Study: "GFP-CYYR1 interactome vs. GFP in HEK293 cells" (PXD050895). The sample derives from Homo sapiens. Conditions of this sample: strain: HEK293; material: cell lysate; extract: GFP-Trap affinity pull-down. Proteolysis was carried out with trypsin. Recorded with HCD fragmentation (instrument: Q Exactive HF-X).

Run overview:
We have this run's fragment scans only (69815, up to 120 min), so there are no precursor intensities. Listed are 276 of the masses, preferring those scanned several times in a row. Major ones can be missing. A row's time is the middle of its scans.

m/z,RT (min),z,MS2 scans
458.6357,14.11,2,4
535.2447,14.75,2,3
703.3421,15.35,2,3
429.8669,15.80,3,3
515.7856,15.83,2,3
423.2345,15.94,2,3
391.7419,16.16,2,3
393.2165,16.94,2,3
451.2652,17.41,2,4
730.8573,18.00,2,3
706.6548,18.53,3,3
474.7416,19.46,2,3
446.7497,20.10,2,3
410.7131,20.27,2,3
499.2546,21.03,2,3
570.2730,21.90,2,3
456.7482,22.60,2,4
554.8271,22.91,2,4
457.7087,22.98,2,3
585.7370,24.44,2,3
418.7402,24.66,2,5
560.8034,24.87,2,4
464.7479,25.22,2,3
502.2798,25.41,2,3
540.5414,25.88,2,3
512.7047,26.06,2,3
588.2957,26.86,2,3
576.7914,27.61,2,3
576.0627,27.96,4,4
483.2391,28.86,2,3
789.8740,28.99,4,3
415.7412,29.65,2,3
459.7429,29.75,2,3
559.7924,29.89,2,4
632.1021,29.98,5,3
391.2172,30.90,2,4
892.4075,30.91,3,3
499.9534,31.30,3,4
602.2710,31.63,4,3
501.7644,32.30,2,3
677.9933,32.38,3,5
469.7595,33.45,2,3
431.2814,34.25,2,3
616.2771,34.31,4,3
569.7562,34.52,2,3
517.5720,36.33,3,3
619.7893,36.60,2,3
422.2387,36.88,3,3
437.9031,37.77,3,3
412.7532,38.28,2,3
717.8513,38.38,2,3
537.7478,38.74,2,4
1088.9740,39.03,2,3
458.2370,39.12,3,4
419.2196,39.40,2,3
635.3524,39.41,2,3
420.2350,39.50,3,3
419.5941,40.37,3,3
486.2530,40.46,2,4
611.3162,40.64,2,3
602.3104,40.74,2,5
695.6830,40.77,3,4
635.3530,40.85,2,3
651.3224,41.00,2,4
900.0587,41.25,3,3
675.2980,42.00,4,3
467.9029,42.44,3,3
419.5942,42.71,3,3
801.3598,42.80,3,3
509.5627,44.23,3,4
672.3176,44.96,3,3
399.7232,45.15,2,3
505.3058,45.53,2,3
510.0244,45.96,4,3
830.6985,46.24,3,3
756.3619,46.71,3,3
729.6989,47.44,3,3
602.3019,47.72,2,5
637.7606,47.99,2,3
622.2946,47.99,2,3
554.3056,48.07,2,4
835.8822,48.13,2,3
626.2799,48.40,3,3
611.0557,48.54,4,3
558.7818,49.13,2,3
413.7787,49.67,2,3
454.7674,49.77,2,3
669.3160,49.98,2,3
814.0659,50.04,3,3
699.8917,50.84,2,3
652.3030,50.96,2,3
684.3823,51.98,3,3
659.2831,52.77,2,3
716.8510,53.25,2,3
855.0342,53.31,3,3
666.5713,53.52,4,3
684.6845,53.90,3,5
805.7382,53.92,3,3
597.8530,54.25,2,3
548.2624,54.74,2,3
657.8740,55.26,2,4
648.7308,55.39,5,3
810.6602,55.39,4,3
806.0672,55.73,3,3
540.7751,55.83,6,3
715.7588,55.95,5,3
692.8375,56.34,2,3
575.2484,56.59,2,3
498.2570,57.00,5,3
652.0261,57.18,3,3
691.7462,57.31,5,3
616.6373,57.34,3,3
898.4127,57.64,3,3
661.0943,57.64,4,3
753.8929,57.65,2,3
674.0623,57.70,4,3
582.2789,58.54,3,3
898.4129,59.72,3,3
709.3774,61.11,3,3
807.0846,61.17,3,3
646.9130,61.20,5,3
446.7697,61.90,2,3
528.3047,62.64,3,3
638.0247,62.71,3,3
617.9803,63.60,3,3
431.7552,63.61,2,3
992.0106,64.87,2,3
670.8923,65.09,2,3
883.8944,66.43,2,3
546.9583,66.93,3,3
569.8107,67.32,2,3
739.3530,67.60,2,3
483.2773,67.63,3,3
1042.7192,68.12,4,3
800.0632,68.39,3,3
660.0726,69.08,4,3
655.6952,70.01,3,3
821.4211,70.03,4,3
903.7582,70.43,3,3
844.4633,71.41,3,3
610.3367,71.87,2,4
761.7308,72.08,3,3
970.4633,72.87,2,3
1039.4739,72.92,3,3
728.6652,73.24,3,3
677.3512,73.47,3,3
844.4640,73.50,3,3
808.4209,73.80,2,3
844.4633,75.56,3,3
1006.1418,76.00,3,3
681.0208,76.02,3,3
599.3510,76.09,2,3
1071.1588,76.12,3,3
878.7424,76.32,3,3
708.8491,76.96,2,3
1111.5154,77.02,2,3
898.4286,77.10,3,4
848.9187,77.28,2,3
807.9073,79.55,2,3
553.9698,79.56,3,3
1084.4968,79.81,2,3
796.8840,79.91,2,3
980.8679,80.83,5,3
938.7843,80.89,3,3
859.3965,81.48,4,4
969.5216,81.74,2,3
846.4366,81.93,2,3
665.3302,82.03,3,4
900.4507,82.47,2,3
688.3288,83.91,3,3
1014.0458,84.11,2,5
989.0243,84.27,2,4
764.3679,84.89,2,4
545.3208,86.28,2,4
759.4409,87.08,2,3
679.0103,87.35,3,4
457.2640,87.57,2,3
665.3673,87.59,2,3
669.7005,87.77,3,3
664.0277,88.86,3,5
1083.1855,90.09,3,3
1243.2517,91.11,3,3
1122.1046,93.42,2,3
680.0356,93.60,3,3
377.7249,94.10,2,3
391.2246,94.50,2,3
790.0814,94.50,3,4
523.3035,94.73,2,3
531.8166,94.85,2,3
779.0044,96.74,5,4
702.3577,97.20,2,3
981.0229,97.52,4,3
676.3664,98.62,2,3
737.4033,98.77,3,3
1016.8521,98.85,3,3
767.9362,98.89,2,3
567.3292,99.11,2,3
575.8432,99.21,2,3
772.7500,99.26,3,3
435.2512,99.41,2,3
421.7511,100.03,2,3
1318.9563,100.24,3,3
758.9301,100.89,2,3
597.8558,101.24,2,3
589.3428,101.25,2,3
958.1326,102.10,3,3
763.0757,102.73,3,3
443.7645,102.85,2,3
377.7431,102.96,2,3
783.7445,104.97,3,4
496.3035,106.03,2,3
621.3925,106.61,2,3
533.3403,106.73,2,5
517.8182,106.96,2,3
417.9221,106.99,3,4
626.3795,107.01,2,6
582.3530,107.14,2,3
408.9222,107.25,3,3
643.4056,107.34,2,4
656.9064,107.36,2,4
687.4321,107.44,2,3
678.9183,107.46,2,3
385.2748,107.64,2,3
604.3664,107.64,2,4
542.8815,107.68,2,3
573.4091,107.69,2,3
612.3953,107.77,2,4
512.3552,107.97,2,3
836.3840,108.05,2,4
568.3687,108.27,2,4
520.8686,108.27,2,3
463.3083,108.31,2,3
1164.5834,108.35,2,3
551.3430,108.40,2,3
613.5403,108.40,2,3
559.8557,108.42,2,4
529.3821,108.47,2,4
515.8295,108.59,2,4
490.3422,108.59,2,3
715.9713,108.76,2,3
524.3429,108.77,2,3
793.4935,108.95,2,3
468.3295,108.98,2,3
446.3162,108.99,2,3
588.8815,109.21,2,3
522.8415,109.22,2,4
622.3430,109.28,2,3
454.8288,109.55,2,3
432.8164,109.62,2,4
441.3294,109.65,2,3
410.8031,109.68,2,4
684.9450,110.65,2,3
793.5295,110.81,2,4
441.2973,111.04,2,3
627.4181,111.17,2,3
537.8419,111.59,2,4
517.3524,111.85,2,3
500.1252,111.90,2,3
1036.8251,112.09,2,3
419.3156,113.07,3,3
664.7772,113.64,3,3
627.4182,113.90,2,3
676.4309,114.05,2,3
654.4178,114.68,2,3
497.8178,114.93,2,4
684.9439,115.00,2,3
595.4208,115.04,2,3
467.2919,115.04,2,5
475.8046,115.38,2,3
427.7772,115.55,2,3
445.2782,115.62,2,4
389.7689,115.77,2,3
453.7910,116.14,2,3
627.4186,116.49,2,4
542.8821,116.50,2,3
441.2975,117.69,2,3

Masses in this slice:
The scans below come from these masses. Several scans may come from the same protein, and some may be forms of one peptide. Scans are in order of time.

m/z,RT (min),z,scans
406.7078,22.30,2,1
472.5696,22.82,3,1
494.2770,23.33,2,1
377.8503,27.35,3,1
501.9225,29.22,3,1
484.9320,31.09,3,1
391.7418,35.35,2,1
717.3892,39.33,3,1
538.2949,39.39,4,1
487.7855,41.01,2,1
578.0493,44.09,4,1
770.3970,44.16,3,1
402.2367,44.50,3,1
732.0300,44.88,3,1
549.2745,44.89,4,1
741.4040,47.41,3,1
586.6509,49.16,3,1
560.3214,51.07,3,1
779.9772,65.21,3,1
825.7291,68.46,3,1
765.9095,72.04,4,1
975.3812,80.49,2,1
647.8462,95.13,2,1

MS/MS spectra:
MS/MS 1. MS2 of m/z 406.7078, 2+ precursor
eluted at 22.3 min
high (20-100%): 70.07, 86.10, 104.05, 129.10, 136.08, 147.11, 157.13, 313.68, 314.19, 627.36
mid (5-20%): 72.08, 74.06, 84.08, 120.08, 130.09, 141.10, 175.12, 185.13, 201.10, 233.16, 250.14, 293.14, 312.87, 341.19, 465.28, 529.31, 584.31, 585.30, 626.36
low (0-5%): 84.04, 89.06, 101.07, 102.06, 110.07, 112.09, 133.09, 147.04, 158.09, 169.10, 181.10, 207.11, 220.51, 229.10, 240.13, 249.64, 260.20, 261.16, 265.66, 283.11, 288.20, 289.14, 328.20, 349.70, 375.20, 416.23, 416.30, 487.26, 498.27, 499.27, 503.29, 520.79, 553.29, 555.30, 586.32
Interpretation: MPPAPSGR
Assignment confidence: 0.98
Next best: nothing close
Identified fragments: 70.07 is imm(P), 104.05 is imm(M), 112.09 is imm(R-NH3), 158.09 is y1-NH3, 175.12 is y1, 201.10 is a2, 229.10 is b2, 341.19 is y7^2, 416.23 is y4, 487.26 is y5, 584.31 is y6

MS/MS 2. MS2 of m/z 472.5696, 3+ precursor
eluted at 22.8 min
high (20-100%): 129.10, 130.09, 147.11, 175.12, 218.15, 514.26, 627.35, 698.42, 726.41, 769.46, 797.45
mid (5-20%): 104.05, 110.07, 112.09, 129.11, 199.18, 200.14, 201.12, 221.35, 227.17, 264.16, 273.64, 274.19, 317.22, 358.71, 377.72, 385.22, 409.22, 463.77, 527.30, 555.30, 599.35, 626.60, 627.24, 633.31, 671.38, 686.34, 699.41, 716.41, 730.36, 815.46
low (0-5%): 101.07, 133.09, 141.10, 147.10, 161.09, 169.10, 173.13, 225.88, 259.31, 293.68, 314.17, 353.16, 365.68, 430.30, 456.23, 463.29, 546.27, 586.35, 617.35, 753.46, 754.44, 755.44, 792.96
Interpretation: QRNGVMPSHFSR
Assignment confidence: 0.90
Next best: nothing close
Identified fragments: 101.07 is a1, 104.05 is imm(M), 110.07 is imm(H), 112.09 is imm(R-NH3), 129.11 is imm(R), 175.12 is y1, 273.64 is y4^2, 365.68 is y6^2, 409.22 is y3, 456.23 is b4, 527.30 is a5, 546.27 is y4, 555.30 is b5, 633.31 is y5, 686.34 is b6, 730.36 is y6
Likely co-fragmented peptide: RVEELVAK/2 at m/z 472.28, with 147.11 is y1, 218.15 is y2, 317.22 is y3, 385.22 is b3, 430.30 is y4, 514.26 is b4, 627.35 is b5, 726.41 is b6, 797.45 is b7

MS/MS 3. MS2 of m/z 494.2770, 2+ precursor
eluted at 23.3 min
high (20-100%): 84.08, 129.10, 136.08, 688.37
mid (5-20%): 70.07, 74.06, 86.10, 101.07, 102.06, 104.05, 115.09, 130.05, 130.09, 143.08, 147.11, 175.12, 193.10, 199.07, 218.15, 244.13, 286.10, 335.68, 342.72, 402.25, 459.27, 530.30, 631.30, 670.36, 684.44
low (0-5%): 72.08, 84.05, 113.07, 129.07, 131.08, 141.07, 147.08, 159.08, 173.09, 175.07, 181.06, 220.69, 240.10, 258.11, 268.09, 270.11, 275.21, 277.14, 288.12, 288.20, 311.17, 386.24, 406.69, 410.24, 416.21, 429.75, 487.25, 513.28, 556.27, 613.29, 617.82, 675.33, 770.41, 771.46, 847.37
Interpretation: [Acetyl]-SSSPVNVKK
Assignment confidence: 0.99
Next best: nothing close
Identified fragments: 70.07 is imm(P), 72.08 is imm(V), 84.08 is imm(K-NH3), 102.06 is a1, 129.10 is y1-H2O, 130.05 is b1, 130.09 is y1-NH3, 147.11 is y1, 199.07 is b2-H2O, 275.21 is y2, 286.10 is b3-H2O, 342.72 is y6^2, 386.24 is y7^2, 429.75 is y8^2, 684.44 is y6, 771.46 is y7
Likely co-fragmented peptide: KDTAASGYGTQNIR/3 at m/z 494.58, with 175.12 is y1, 244.13 is b2, 288.20 is y2, 402.25 is y3, 416.21 is b4, 487.25 is b5, 530.30 is y4, 688.37 is y6

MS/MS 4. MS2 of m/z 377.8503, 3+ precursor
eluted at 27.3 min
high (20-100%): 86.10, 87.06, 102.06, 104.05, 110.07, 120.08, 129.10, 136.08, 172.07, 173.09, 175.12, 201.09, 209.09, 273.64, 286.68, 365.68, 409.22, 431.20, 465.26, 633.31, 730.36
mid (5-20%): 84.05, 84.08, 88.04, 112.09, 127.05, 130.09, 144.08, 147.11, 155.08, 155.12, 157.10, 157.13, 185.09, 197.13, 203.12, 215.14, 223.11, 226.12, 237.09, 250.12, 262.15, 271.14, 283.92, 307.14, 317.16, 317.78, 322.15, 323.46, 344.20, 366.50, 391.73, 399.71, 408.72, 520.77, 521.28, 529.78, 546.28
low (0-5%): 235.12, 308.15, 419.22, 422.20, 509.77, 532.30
Relative to scan 2, this peptide measures about 284.16 Da lighter. Recurring here: that scan's y1, y3, y4, y4^2, y5, y6 and y6^2. Moved by the same mass: that scan's b4 to 172.07 (b2 here), b5 to 271.14 (b3 here).
Interpretation: NGVMPSHFSR
Assignment confidence: 0.99
Next best: nothing close
Identified fragments: 87.06 is a1, 104.05 is imm(M), 110.07 is imm(H), 112.09 is imm(R-NH3), 120.08 is imm(F), 129.10 is GV-CO internal, 144.08 is a2, 157.10 is GV internal, 172.07 is b2, 175.12 is y1, 185.09 is PS internal, 262.15 is y2, 271.14 is b3, 273.64 is y4^2, 308.15 is y5-H2O^2, 317.16 is y5^2, 322.15 is PSH internal, 365.68 is y6^2, 409.22 is y3, 422.20 is y7-H2O^2, 431.20 is y7^2, 546.28 is y4, 633.31 is y5, 730.36 is y6

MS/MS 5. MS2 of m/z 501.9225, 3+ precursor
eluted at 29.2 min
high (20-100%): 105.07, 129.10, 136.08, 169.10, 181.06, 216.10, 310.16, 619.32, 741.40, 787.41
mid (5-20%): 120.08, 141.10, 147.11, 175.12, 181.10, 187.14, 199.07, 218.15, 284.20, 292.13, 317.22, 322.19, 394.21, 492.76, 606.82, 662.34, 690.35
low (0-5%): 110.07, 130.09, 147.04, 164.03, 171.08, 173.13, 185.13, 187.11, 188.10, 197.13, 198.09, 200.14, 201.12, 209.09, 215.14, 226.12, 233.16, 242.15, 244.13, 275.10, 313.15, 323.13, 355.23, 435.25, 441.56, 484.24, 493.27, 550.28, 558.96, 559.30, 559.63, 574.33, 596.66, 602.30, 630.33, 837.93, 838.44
Interpretation: YQIDDKPNNQIR
Assignment confidence: 0.99
Next best: nothing close
Identified fragments: 136.08 is imm(Y), 175.12 is y1, 275.10 is b2-NH3, 292.13 is b2, 435.25 is y7^2, 492.76 is y8^2, 550.28 is y9^2, 606.82 is y10^2, 662.34 is y11-NH3^2, 741.40 is y6

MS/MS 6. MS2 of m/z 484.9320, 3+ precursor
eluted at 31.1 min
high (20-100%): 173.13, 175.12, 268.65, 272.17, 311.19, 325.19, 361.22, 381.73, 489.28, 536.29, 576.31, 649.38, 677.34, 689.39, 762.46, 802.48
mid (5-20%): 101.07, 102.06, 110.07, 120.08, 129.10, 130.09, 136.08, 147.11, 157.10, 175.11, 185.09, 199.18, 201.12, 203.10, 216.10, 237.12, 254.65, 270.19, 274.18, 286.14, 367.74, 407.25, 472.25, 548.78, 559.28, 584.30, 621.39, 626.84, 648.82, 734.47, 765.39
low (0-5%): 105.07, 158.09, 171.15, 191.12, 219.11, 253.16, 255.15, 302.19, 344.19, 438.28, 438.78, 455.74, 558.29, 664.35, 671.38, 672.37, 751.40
Interpretation: SLSPNHNTLQTLK
Assignment confidence: 0.60
Next best: nothing close
Identified fragments: 101.07 is imm(Q), 110.07 is imm(H), 129.10 is y1-H2O, 130.09 is y1-NH3, 147.11 is y1, 173.13 is a2, 201.12 is b2, 626.84 is y11^2
Likely co-fragmented peptide: LRHEILLSQSVR/3 at m/z 484.29, with 270.19 is b2, 361.22 is y3, 407.25 is b3, 489.28 is y4, 536.29 is b4, 576.31 is y5, 649.38 is b5, 689.39 is y6, 762.46 is b6, 802.48 is y7

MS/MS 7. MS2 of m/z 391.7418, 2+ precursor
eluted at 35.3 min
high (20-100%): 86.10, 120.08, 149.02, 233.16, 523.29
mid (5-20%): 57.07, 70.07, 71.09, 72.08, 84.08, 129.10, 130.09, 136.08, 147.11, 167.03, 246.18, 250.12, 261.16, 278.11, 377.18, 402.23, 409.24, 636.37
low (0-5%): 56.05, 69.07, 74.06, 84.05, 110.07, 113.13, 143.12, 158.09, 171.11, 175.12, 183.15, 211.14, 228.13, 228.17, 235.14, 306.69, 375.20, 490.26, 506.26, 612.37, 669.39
Interpretation: IGPLPGTK
Assignment confidence: 0.98
Next best: nothing close
Identified fragments: 70.07 is imm(P), 74.06 is imm(T), 84.08 is imm(K-NH3), 86.10 is imm(L/I), 129.10 is y1-H2O, 130.09 is y1-NH3, 143.12 is a2, 147.11 is y1, 171.11 is b2, 306.69 is y6^2, 402.23 is y4, 612.37 is y6, 636.37 is b7, 669.39 is y7

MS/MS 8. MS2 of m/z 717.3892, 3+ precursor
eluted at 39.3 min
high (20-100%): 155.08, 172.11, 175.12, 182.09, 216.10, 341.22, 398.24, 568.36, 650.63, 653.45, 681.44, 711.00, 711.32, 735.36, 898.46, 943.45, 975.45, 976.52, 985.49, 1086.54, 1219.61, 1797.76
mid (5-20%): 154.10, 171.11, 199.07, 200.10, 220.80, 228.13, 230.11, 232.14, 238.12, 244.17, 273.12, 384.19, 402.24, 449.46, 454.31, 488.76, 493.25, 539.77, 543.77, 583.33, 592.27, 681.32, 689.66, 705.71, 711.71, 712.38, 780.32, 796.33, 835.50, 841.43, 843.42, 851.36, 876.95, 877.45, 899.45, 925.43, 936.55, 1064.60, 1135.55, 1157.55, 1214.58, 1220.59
Interpretation: RALLNLPGTQTSGEAKDGPPK
Assignment confidence: 0.99
Next best: nothing close
Identified fragments: 171.11 is y3^2, 244.17 is y2, 341.22 is y3, 384.19 is PGTQ internal, 398.24 is y4, 454.31 is b4, 493.25 is y10^2, 543.77 is y11^2, 568.36 is b5, 583.33 is b11^2, 653.45 is a6, 681.44 is b6, 711.71 is prec-NH3^3, 735.36 is y15^2, 835.50 is b8, 841.43 is y8, 876.95 is b17^2, 877.45 is b17^2 13C, 898.46 is y9, 936.55 is b9, 985.49 is y10, 1064.60 is b10, 1086.54 is y11

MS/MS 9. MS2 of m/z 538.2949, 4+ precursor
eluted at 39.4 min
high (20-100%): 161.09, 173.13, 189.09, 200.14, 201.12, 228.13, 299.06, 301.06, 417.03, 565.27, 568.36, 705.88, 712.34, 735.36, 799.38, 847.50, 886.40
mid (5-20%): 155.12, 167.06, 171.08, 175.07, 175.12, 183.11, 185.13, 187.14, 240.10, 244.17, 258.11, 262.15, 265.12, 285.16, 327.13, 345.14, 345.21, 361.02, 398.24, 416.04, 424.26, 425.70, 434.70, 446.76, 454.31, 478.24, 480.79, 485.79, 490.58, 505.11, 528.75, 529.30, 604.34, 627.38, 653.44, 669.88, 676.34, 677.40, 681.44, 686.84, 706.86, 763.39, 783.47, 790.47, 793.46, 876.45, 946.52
Same neutral mass as scan 8, in a different charge state and at about the same time. The peaks in common include scan 8's b4, b5, b6, y2, y4 and y15^2.
Interpretation: RALLNLPGTQTSGEAKDGPPK
Assignment confidence: 0.90
Next best: nothing close
Identified fragments: 244.17 is y2, 398.24 is y4, 454.31 is b4, 490.58 is y15^3, 568.36 is b5, 653.44 is a6, 681.44 is b6, 686.84 is y14^2, 735.36 is y15^2
Likely co-fragmented peptide: STSSFSCLSR/2 at m/z 537.75, with 175.12 is y1, 189.09 is b2, 262.15 is y2, 478.24 is y4, 565.27 is y5, 712.34 is y6, 799.38 is y7, 886.40 is y8

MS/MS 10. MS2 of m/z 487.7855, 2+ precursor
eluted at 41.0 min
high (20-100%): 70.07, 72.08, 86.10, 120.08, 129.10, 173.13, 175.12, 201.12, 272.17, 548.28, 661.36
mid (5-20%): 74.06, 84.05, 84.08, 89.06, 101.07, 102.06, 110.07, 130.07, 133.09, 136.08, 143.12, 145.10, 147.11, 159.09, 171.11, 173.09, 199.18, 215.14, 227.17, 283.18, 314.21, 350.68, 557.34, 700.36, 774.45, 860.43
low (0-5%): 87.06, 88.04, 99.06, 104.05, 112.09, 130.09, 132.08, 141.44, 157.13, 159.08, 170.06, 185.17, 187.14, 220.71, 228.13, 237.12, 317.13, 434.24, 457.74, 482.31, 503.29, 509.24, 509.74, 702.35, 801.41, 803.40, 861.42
Interpretation: SLLINASTR
Assignment confidence: 0.99
Next best: nothing close
Identified fragments: 74.06 is imm(T), 86.10 is imm(L/I), 87.06 is imm(N), 112.09 is imm(R-NH3), 159.08 is AS internal, 173.13 is a2, 175.12 is y1, 199.18 is LL-CO internal, 201.12 is b2, 227.17 is LL internal, 228.13 is IN internal, 314.21 is b3, 434.24 is y4, 548.28 is y5, 661.36 is y6, 774.45 is y7

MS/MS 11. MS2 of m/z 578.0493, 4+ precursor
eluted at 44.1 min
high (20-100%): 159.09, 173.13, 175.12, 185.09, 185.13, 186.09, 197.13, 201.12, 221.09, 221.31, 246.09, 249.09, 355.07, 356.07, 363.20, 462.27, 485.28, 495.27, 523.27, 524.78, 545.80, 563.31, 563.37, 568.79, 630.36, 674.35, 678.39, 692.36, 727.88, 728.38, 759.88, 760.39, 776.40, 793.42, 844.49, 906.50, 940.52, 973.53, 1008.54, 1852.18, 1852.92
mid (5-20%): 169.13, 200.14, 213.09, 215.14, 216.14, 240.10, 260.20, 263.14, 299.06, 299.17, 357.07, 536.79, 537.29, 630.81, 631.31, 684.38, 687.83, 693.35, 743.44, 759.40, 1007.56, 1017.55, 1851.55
Interpretation: NALKYEHKEIEYVETVTSR
Assignment confidence: 0.90
Next best: nothing close
Identified fragments: 175.12 is y1, 186.09 is b2, 299.17 is b3, 363.20 is y3, 462.27 is y4, 563.31 is y5, 674.35 is y6-H2O, 692.36 is y6, 759.88 is b12^2

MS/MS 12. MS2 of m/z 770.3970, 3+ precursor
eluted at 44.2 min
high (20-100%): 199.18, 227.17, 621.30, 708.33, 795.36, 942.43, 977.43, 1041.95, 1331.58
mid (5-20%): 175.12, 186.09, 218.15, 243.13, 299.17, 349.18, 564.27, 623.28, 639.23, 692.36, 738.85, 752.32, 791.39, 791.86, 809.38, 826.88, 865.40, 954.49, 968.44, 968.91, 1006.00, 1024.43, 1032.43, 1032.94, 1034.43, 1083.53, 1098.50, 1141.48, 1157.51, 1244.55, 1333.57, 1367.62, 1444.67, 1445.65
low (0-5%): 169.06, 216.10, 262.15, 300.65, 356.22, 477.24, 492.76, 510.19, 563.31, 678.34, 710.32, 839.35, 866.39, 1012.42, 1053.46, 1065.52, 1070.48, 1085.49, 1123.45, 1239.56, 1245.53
The same neutral mass as scan 11, in a different charge state and at about the same time. The peaks in common include that scan's b2, b3, y1, y5 and y6.
Interpretation: NALKYEHKEIEYVETVTSR
Assignment confidence: 0.90
Next best: nothing close
Identified fragments: 169.06 is b2-NH3, 175.12 is y1, 186.09 is b2, 262.15 is y2, 299.17 is b3, 492.76 is b8^2, 563.31 is y5, 678.34 is b11^2, 692.36 is y6, 954.49 is y8, 1006.00 is y16^2, 1065.52 is y9-H2O, 1083.53 is y9
Likely co-fragmented peptide: LLEGEDAHLSSSQFSSGSQSSR/3 at m/z 770.36, with 227.17 is b2, 349.18 is y3, 356.22 is b3, 477.24 is y4, 564.27 is y5, 708.33 is y7, 795.36 is y8, 865.40 is b8, 942.43 is y9, 1070.48 is y10, 1157.51 is y11, 1331.58 is y13

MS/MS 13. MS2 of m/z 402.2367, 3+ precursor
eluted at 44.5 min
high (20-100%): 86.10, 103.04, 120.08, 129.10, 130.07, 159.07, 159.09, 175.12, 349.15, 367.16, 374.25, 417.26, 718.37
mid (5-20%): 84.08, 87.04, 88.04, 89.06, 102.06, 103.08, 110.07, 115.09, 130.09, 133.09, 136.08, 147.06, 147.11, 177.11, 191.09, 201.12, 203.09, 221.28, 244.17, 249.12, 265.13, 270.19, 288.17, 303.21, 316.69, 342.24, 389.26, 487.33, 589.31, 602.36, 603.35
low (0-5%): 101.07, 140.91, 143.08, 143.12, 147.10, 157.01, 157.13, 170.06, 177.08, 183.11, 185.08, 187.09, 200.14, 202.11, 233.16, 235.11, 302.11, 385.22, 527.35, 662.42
Interpretation: RLFWDIAKR
Assignment confidence: 0.99
Next best: nothing close
Identified fragments: 84.08 is imm(K-NH3), 86.10 is imm(L/I), 88.04 is imm(D), 120.08 is imm(F), 159.09 is imm(W), 175.12 is y1, 200.14 is AK internal, 244.17 is y4^2, 270.19 is b2, 302.11 is WD internal, 303.21 is y2, 374.25 is y3, 389.26 is a3, 417.26 is b3, 487.33 is y4, 602.36 is y5, 718.37 is b5

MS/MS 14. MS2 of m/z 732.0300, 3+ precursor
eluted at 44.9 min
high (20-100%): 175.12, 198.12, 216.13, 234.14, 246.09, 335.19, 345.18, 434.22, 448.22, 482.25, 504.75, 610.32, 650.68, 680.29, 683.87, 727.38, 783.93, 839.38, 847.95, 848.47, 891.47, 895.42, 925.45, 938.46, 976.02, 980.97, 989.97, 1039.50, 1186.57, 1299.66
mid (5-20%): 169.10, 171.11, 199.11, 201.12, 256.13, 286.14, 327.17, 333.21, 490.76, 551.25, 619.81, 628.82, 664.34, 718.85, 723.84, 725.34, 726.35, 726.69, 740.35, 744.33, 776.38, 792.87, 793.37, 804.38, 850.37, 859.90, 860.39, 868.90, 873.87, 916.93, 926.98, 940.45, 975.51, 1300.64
Interpretation: SKEIENGHIFTVNDQFTSK
Assignment confidence: 0.99
Next best: nothing close
Identified fragments: 198.12 is b2-H2O, 199.11 is b2-NH3, 201.12 is TV internal, 216.13 is b2, 234.14 is y2, 327.17 is b3-H2O, 335.19 is y3, 345.18 is b3, 448.22 is b8^2, 482.25 is y4, 504.75 is b9^2, 610.32 is y5, 619.81 is b11-H2O^2, 628.82 is b11^2, 718.85 is y12^2, 725.34 is y6, 726.35 is prec-NH3^3, 740.35 is b7-H2O, 792.87 is b14^2, 793.37 is b14^2 13C, 804.38 is y14^2, 839.38 is y7, 859.90 is y15-H2O^2, 860.39 is y15-NH3^2, 868.90 is y15^2, 895.42 is b8, 916.93 is y16-NH3^2, 925.45 is y16^2, 938.46 is y8, 980.97 is b17^2, 989.97 is y17^2, 1039.50 is y9, 1186.57 is y10, 1299.66 is y11

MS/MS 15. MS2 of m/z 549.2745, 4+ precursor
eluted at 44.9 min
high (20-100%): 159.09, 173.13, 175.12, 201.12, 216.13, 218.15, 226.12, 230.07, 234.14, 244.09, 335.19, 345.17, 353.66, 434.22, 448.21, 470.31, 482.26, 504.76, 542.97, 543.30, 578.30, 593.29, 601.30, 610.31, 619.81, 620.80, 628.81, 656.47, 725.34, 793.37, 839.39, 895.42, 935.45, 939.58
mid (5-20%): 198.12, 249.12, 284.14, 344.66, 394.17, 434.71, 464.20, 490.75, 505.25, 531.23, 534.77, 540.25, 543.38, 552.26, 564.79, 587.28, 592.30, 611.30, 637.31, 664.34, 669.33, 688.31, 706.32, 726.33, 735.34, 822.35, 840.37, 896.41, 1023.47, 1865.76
The same neutral mass as scan 14, at another charge and at about the same time. The peaks in common include that scan's b9^2, b11^2, y2, y3, y4, y5, y6 and y7.
Interpretation: SKEIENGHIFTVNDQFTSK
Assignment confidence: 0.99
Next best: nothing close
Identified fragments: 173.13 is TV-CO internal, 198.12 is b2-H2O, 201.12 is TV internal, 216.13 is b2, 230.07 is ND internal, 234.14 is y2, 244.09 is EN internal, 249.12 is FT internal, 335.19 is y3, 345.17 is b3, 448.21 is b8^2, 482.26 is y4, 504.76 is b9^2, 578.30 is b10^2, 593.29 is y5-NH3, 610.31 is y5, 619.81 is b11-H2O^2, 628.81 is b11^2, 725.34 is y6, 839.39 is y7, 895.42 is b8

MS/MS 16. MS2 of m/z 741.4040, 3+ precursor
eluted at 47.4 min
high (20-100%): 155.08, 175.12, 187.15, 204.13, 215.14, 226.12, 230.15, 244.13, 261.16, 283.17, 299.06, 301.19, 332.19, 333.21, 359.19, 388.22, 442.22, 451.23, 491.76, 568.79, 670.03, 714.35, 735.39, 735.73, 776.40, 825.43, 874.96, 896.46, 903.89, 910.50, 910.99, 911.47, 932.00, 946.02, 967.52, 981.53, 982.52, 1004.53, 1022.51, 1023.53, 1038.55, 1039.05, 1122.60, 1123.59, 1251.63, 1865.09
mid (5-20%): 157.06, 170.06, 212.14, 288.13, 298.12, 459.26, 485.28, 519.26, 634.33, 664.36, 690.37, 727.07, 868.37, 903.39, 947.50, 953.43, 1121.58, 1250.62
Interpretation: LTPQGQRDLDRIAGQVAAANK
Assignment confidence: 0.90
Next best: nothing close
Identified fragments: 187.15 is a2, 215.14 is b2, 244.13 is y2-NH3, 261.16 is y2, 332.19 is y3, 670.03 is y19^3, 735.39 is prec-H2O^3, 735.73 is prec-NH3^3, 825.43 is b15^2, 874.96 is b16^2, 896.46 is b8, 910.50 is b17^2, 946.02 is b18^2, 947.50 is y18-NH3^2, 981.53 is b19^2, 1004.53 is y19^2, 1038.55 is b20^2, 1039.05 is b20^2 13C

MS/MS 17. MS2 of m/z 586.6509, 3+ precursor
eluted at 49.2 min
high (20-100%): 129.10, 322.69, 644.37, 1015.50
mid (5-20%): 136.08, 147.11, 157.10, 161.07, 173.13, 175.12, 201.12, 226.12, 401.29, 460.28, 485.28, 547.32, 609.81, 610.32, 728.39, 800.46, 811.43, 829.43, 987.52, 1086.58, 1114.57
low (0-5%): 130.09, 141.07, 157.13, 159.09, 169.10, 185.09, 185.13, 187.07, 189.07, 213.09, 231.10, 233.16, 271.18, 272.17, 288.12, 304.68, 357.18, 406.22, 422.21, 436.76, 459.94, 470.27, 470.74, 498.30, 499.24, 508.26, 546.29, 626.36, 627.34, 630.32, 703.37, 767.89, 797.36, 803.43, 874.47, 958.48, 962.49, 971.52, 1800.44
Interpretation: IRLDTETEGVPSTAIR
Assignment confidence: 0.99
Next best: nothing close
Identified fragments: 129.10 is GV-CO internal, 157.10 is GV internal, 157.13 is AI-CO internal, 175.12 is y1, 185.09 is PS internal, 185.13 is AI internal, 187.07 is EG internal, 213.09 is TE-H2O internal, 231.10 is TE internal, 271.18 is y2-NH3, 288.12 is TEG internal, 322.69 is y6^2, 357.18 is PSTA internal, 406.22 is b7-H2O^2, 460.28 is y4, 470.74 is b8-H2O^2, 498.30 is b4, 499.24 is b9-H2O^2, 508.26 is b9^2, 547.32 is y5, 626.36 is y6-H2O, 627.34 is y6-NH3, 644.37 is y6, 728.39 is b6, 800.46 is y8, 811.43 is b7-H2O, 829.43 is b7, 958.48 is b8, 1015.50 is b9, 1086.58 is a10, 1114.57 is b10

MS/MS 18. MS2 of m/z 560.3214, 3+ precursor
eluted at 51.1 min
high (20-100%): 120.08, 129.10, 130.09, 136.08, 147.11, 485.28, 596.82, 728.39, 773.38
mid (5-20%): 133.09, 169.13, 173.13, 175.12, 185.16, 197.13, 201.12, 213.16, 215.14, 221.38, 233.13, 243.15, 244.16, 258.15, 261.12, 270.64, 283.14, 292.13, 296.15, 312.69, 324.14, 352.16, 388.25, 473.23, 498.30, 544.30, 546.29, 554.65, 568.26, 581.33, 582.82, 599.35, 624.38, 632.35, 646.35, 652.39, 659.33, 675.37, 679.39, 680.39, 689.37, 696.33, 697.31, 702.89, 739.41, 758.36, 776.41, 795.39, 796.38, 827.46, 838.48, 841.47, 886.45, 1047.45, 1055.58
Interpretation: RVLETELVDHVLQK
Assignment confidence: 0.99
Next best: nothing close
Identified fragments: 120.08 is b2-NH3^2, 129.10 is y1-H2O, 130.09 is y1-NH3, 147.11 is y1, 185.16 is VL-CO internal, 213.16 is VL internal, 244.16 is y4^2, 258.15 is y2-NH3, 312.69 is y5^2, 352.16 is VDH internal, 388.25 is y3, 498.30 is b4, 554.65 is prec-NH3^3, 581.33 is b5-H2O, 582.82 is y10-NH3^2, 596.82 is b10^2, 599.35 is b5, 624.38 is y5, 646.35 is b11^2, 702.89 is b12^2, 728.39 is b6, 739.41 is y6, 838.48 is y7, 841.47 is b7, 1055.58 is b9

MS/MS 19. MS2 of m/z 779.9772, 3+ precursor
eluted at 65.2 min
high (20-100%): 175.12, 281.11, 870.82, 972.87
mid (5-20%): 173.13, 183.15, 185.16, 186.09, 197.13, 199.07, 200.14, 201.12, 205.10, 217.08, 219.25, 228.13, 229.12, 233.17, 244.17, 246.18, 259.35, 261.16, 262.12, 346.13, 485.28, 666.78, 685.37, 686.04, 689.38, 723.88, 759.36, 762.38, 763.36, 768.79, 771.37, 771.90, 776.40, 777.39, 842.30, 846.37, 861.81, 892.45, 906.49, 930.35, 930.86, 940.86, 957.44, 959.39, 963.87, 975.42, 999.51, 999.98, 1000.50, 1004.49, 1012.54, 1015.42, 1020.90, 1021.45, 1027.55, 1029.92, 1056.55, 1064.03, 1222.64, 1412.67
Interpretation: DEKKEESEESDDDM[Oxidation]GFGLFD
Assignment confidence: 0.90
Next best: nothing close
Identified fragments: 217.08 is a2, 262.12 is GFG internal, 281.11 is y2, 759.36 is b6, 768.79 is b13^2, 842.30 is b14^2, 861.81 is b15-H2O^2, 870.82 is b15^2, 963.87 is b17-H2O^2, 972.87 is b17^2, 975.42 is b8, 1020.90 is b18-NH3^2

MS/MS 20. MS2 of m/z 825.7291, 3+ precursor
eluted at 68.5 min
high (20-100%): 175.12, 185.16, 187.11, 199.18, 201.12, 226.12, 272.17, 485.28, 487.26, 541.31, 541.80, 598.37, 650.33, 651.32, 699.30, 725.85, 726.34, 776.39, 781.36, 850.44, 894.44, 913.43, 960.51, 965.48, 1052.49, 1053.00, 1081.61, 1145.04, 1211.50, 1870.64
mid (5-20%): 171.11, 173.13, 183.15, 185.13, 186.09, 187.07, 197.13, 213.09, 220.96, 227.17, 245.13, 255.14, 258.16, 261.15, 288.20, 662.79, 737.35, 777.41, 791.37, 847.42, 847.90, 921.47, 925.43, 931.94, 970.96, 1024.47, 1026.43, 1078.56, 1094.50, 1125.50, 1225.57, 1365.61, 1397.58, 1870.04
Interpretation: SVGQYDNRGSFGELALMYNTPR
Assignment confidence: 0.99
Next best: nothing close
Identified fragments: 175.12 is y1, 185.13 is LA internal, 186.09 is GQ internal, 187.07 is GE internal, 187.11 is b2, 226.12 is b3-H2O, 245.13 is LM internal, 255.14 is y2-NH3, 272.17 is y2, 487.26 is y4, 650.33 is y5, 699.30 is b13^2, 781.36 is y6, 791.37 is b15^2, 847.42 is y15-H2O^2, 847.90 is b16^2, 894.44 is y7, 913.43 is b17^2, 965.48 is y8, 970.96 is y17^2, 1052.49 is y18^2, 1078.56 is y9, 1145.04 is y20^2, 1397.58 is b13

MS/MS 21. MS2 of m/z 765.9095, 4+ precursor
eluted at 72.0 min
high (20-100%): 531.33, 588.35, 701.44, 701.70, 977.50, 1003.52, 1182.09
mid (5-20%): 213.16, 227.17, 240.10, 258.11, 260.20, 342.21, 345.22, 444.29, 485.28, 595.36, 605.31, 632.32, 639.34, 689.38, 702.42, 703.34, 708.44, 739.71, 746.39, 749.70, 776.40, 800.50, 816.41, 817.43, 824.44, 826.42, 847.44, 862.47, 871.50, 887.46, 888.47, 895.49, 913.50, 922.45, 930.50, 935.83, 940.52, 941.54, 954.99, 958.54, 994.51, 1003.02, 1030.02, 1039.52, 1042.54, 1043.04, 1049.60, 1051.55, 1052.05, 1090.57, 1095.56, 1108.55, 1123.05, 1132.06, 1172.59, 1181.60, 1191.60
Interpretation: LREPVLYSPPSAVFVEPNRN[Deamidated]EYLELK
Assignment confidence: 0.45
Next best: LREPVLYSPPSAVFVEPN[Deamidated]RNEYLELK (0.35)
Identified fragments for the first candidate: 260.20 is y2, 595.36 is b5, 701.70 is y18^3, 703.34 is y11^2, 708.44 is b6, 826.42 is y13^2, 871.50 is b7, 940.52 is b8-H2O, 954.99 is y16^2, 958.54 is b8, 994.51 is y17-H2O^2, 1003.52 is y17^2, 1043.04 is y18-H2O^2, 1052.05 is y18^2, 1095.56 is y19^2

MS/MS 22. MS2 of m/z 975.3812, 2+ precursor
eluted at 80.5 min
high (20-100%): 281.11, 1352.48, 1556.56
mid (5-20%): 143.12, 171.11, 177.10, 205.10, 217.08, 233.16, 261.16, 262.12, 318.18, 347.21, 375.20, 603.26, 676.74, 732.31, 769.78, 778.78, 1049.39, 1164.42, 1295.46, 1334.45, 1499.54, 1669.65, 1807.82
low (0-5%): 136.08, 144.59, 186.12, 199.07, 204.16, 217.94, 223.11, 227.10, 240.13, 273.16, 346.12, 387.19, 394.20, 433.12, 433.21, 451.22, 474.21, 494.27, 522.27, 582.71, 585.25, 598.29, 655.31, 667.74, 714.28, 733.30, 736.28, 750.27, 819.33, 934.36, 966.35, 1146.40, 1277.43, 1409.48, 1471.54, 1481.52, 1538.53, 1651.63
Relative to scan 19, this peptide measures about 388.16 Da lighter. Recurring here: scan 19's y2. Moved by the same mass, divided by the ion's charge: scan 19's b15^2 to 676.74 (b12^2 here), b17^2 to 778.78 (b14^2 here).
Interpretation: KEESEESDDDMGFGLFD
Assignment confidence: 0.99
Next best: nothing close
Identified fragments: 143.12 is GL-CO internal, 171.11 is GL internal, 177.10 is GF-CO internal, 199.07 is ES-H2O internal, 205.10 is GF internal, 217.08 is ES internal, 233.16 is LF-CO internal, 240.13 is b2-H2O, 261.16 is LF internal, 262.12 is GFG internal, 281.11 is y2, 318.18 is FGL internal, 346.12 is EES internal, 375.20 is GFGL internal, 387.19 is b3, 394.20 is y3, 433.12 is SDDD internal, 433.21 is y4-H2O, 451.22 is y4, 474.21 is b4, 582.71 is b10^2, 585.25 is b5-H2O, 598.29 is y5, 603.26 is b5, 655.31 is y6, 667.74 is b12-H2O^2, 676.74 is b12^2, 714.28 is b6-H2O, 732.31 is b6, 750.27 is b13^2, 769.78 is b14-H2O^2, 778.78 is b14^2, 819.33 is b7, 934.36 is b8, 1049.39 is b9, 1146.40 is b10-H2O, 1164.42 is b10, 1277.43 is b11-H2O, 1295.46 is b11, 1334.45 is b12-H2O, 1352.48 is b12, 1481.52 is b13-H2O, 1499.54 is b13, 1556.56 is b14, 1651.63 is b15-H2O, 1669.65 is b15

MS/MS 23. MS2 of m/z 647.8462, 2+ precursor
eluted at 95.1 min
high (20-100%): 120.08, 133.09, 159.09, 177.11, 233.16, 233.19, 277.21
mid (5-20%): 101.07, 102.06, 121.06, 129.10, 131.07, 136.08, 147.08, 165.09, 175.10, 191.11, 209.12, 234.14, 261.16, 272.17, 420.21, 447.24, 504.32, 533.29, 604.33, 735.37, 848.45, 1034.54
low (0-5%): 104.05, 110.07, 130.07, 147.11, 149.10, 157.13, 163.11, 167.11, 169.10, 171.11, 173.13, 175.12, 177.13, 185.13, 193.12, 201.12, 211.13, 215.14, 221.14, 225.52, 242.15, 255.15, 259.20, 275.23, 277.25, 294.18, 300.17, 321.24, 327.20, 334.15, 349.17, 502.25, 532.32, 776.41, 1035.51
Interpretation: LFWLMALADSK
Assignment confidence: 0.99
Next best: nothing close
Identified fragments: 104.05 is imm(M), 120.08 is imm(F), 129.10 is y1-H2O, 147.11 is y1, 159.09 is imm(W), 233.16 is a2, 234.14 is y2, 261.16 is b2, 349.17 is y3, 420.21 is y4, 447.24 is b3, 502.25 is WLMA internal, 533.29 is y5, 604.33 is y6, 735.37 is y7, 848.45 is y8, 1034.54 is y9

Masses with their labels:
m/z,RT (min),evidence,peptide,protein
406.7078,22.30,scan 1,MPPAPSGR,BAIAP2L1
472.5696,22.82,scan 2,QRNGVMPSHFSR,RPS19
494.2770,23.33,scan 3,[Acetyl]-SSSPVNVKK,HNRNPU
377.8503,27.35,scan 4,NGVMPSHFSR,RPS19
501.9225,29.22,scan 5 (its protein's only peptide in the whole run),YQIDDKPNNQIR,MRPS30 (rests on one peptide)
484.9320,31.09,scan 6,SLSPNHNTLQTLK (uncertain),"MYCBP2, if the peptide is right"
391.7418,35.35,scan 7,IGPLPGTK,FBXO5
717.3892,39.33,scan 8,RALLNLPGTQTSGEAKDGPPK,TOE1
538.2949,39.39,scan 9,RALLNLPGTQTSGEAKDGPPK,TOE1
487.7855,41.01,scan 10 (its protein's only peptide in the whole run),SLLINASTR,FAM222B (rests on one peptide)
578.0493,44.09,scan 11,NALKYEHKEIEYVETVTSR,BAIAP2L1
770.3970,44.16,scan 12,NALKYEHKEIEYVETVTSR,BAIAP2L1
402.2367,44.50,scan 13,RLFWDIAKR,DDX59
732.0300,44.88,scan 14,SKEIENGHIFTVNDQFTSK,CUL3
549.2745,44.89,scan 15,SKEIENGHIFTVNDQFTSK,CUL3
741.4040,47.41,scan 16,LTPQGQRDLDRIAGQVAAANK,RPS19
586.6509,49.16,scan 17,IRLDTETEGVPSTAIR,CDK2
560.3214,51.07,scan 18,RVLETELVDHVLQK,EIF2AK4
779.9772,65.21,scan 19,DEKKEESEESDDDM[Oxidation]GFGLFD,RPLP2
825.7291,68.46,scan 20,SVGQYDNRGSFGELALMYNTPR,PRKAR2A
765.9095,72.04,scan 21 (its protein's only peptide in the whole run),LREPVLYSPPSAVFVEPNRN[Deamidated]EYLELK (only a guess),"SLITRK5, if the peptide is right (rests on one peptide)"
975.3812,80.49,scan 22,KEESEESDDDMGFGLFD,RPLP2 (or a close relative)
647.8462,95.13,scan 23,LFWLMALADSK,MYCBP2

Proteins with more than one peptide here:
- Scans 1, 11 and 12: 2 peptides of BAR/IMD domain-containing adapter protein 2-like 1 (BAIAP2L1, Q9UHR4). These scans cover residues 152-170 and 284-291 of its 511 residues.
- Scans 2, 4 and 16: 3 peptides of Small ribosomal subunit protein eS19 (RPS19, P39019). These scans cover residues 83-94 and 123-143 of its 145 residues.
- Scans 19 and 22: 2 peptides of Large ribosomal subunit protein P2 (RPLP2, P05387). These scans cover residues 96-115 of its 115 residues. 1 of the peptides could also come from a close relative.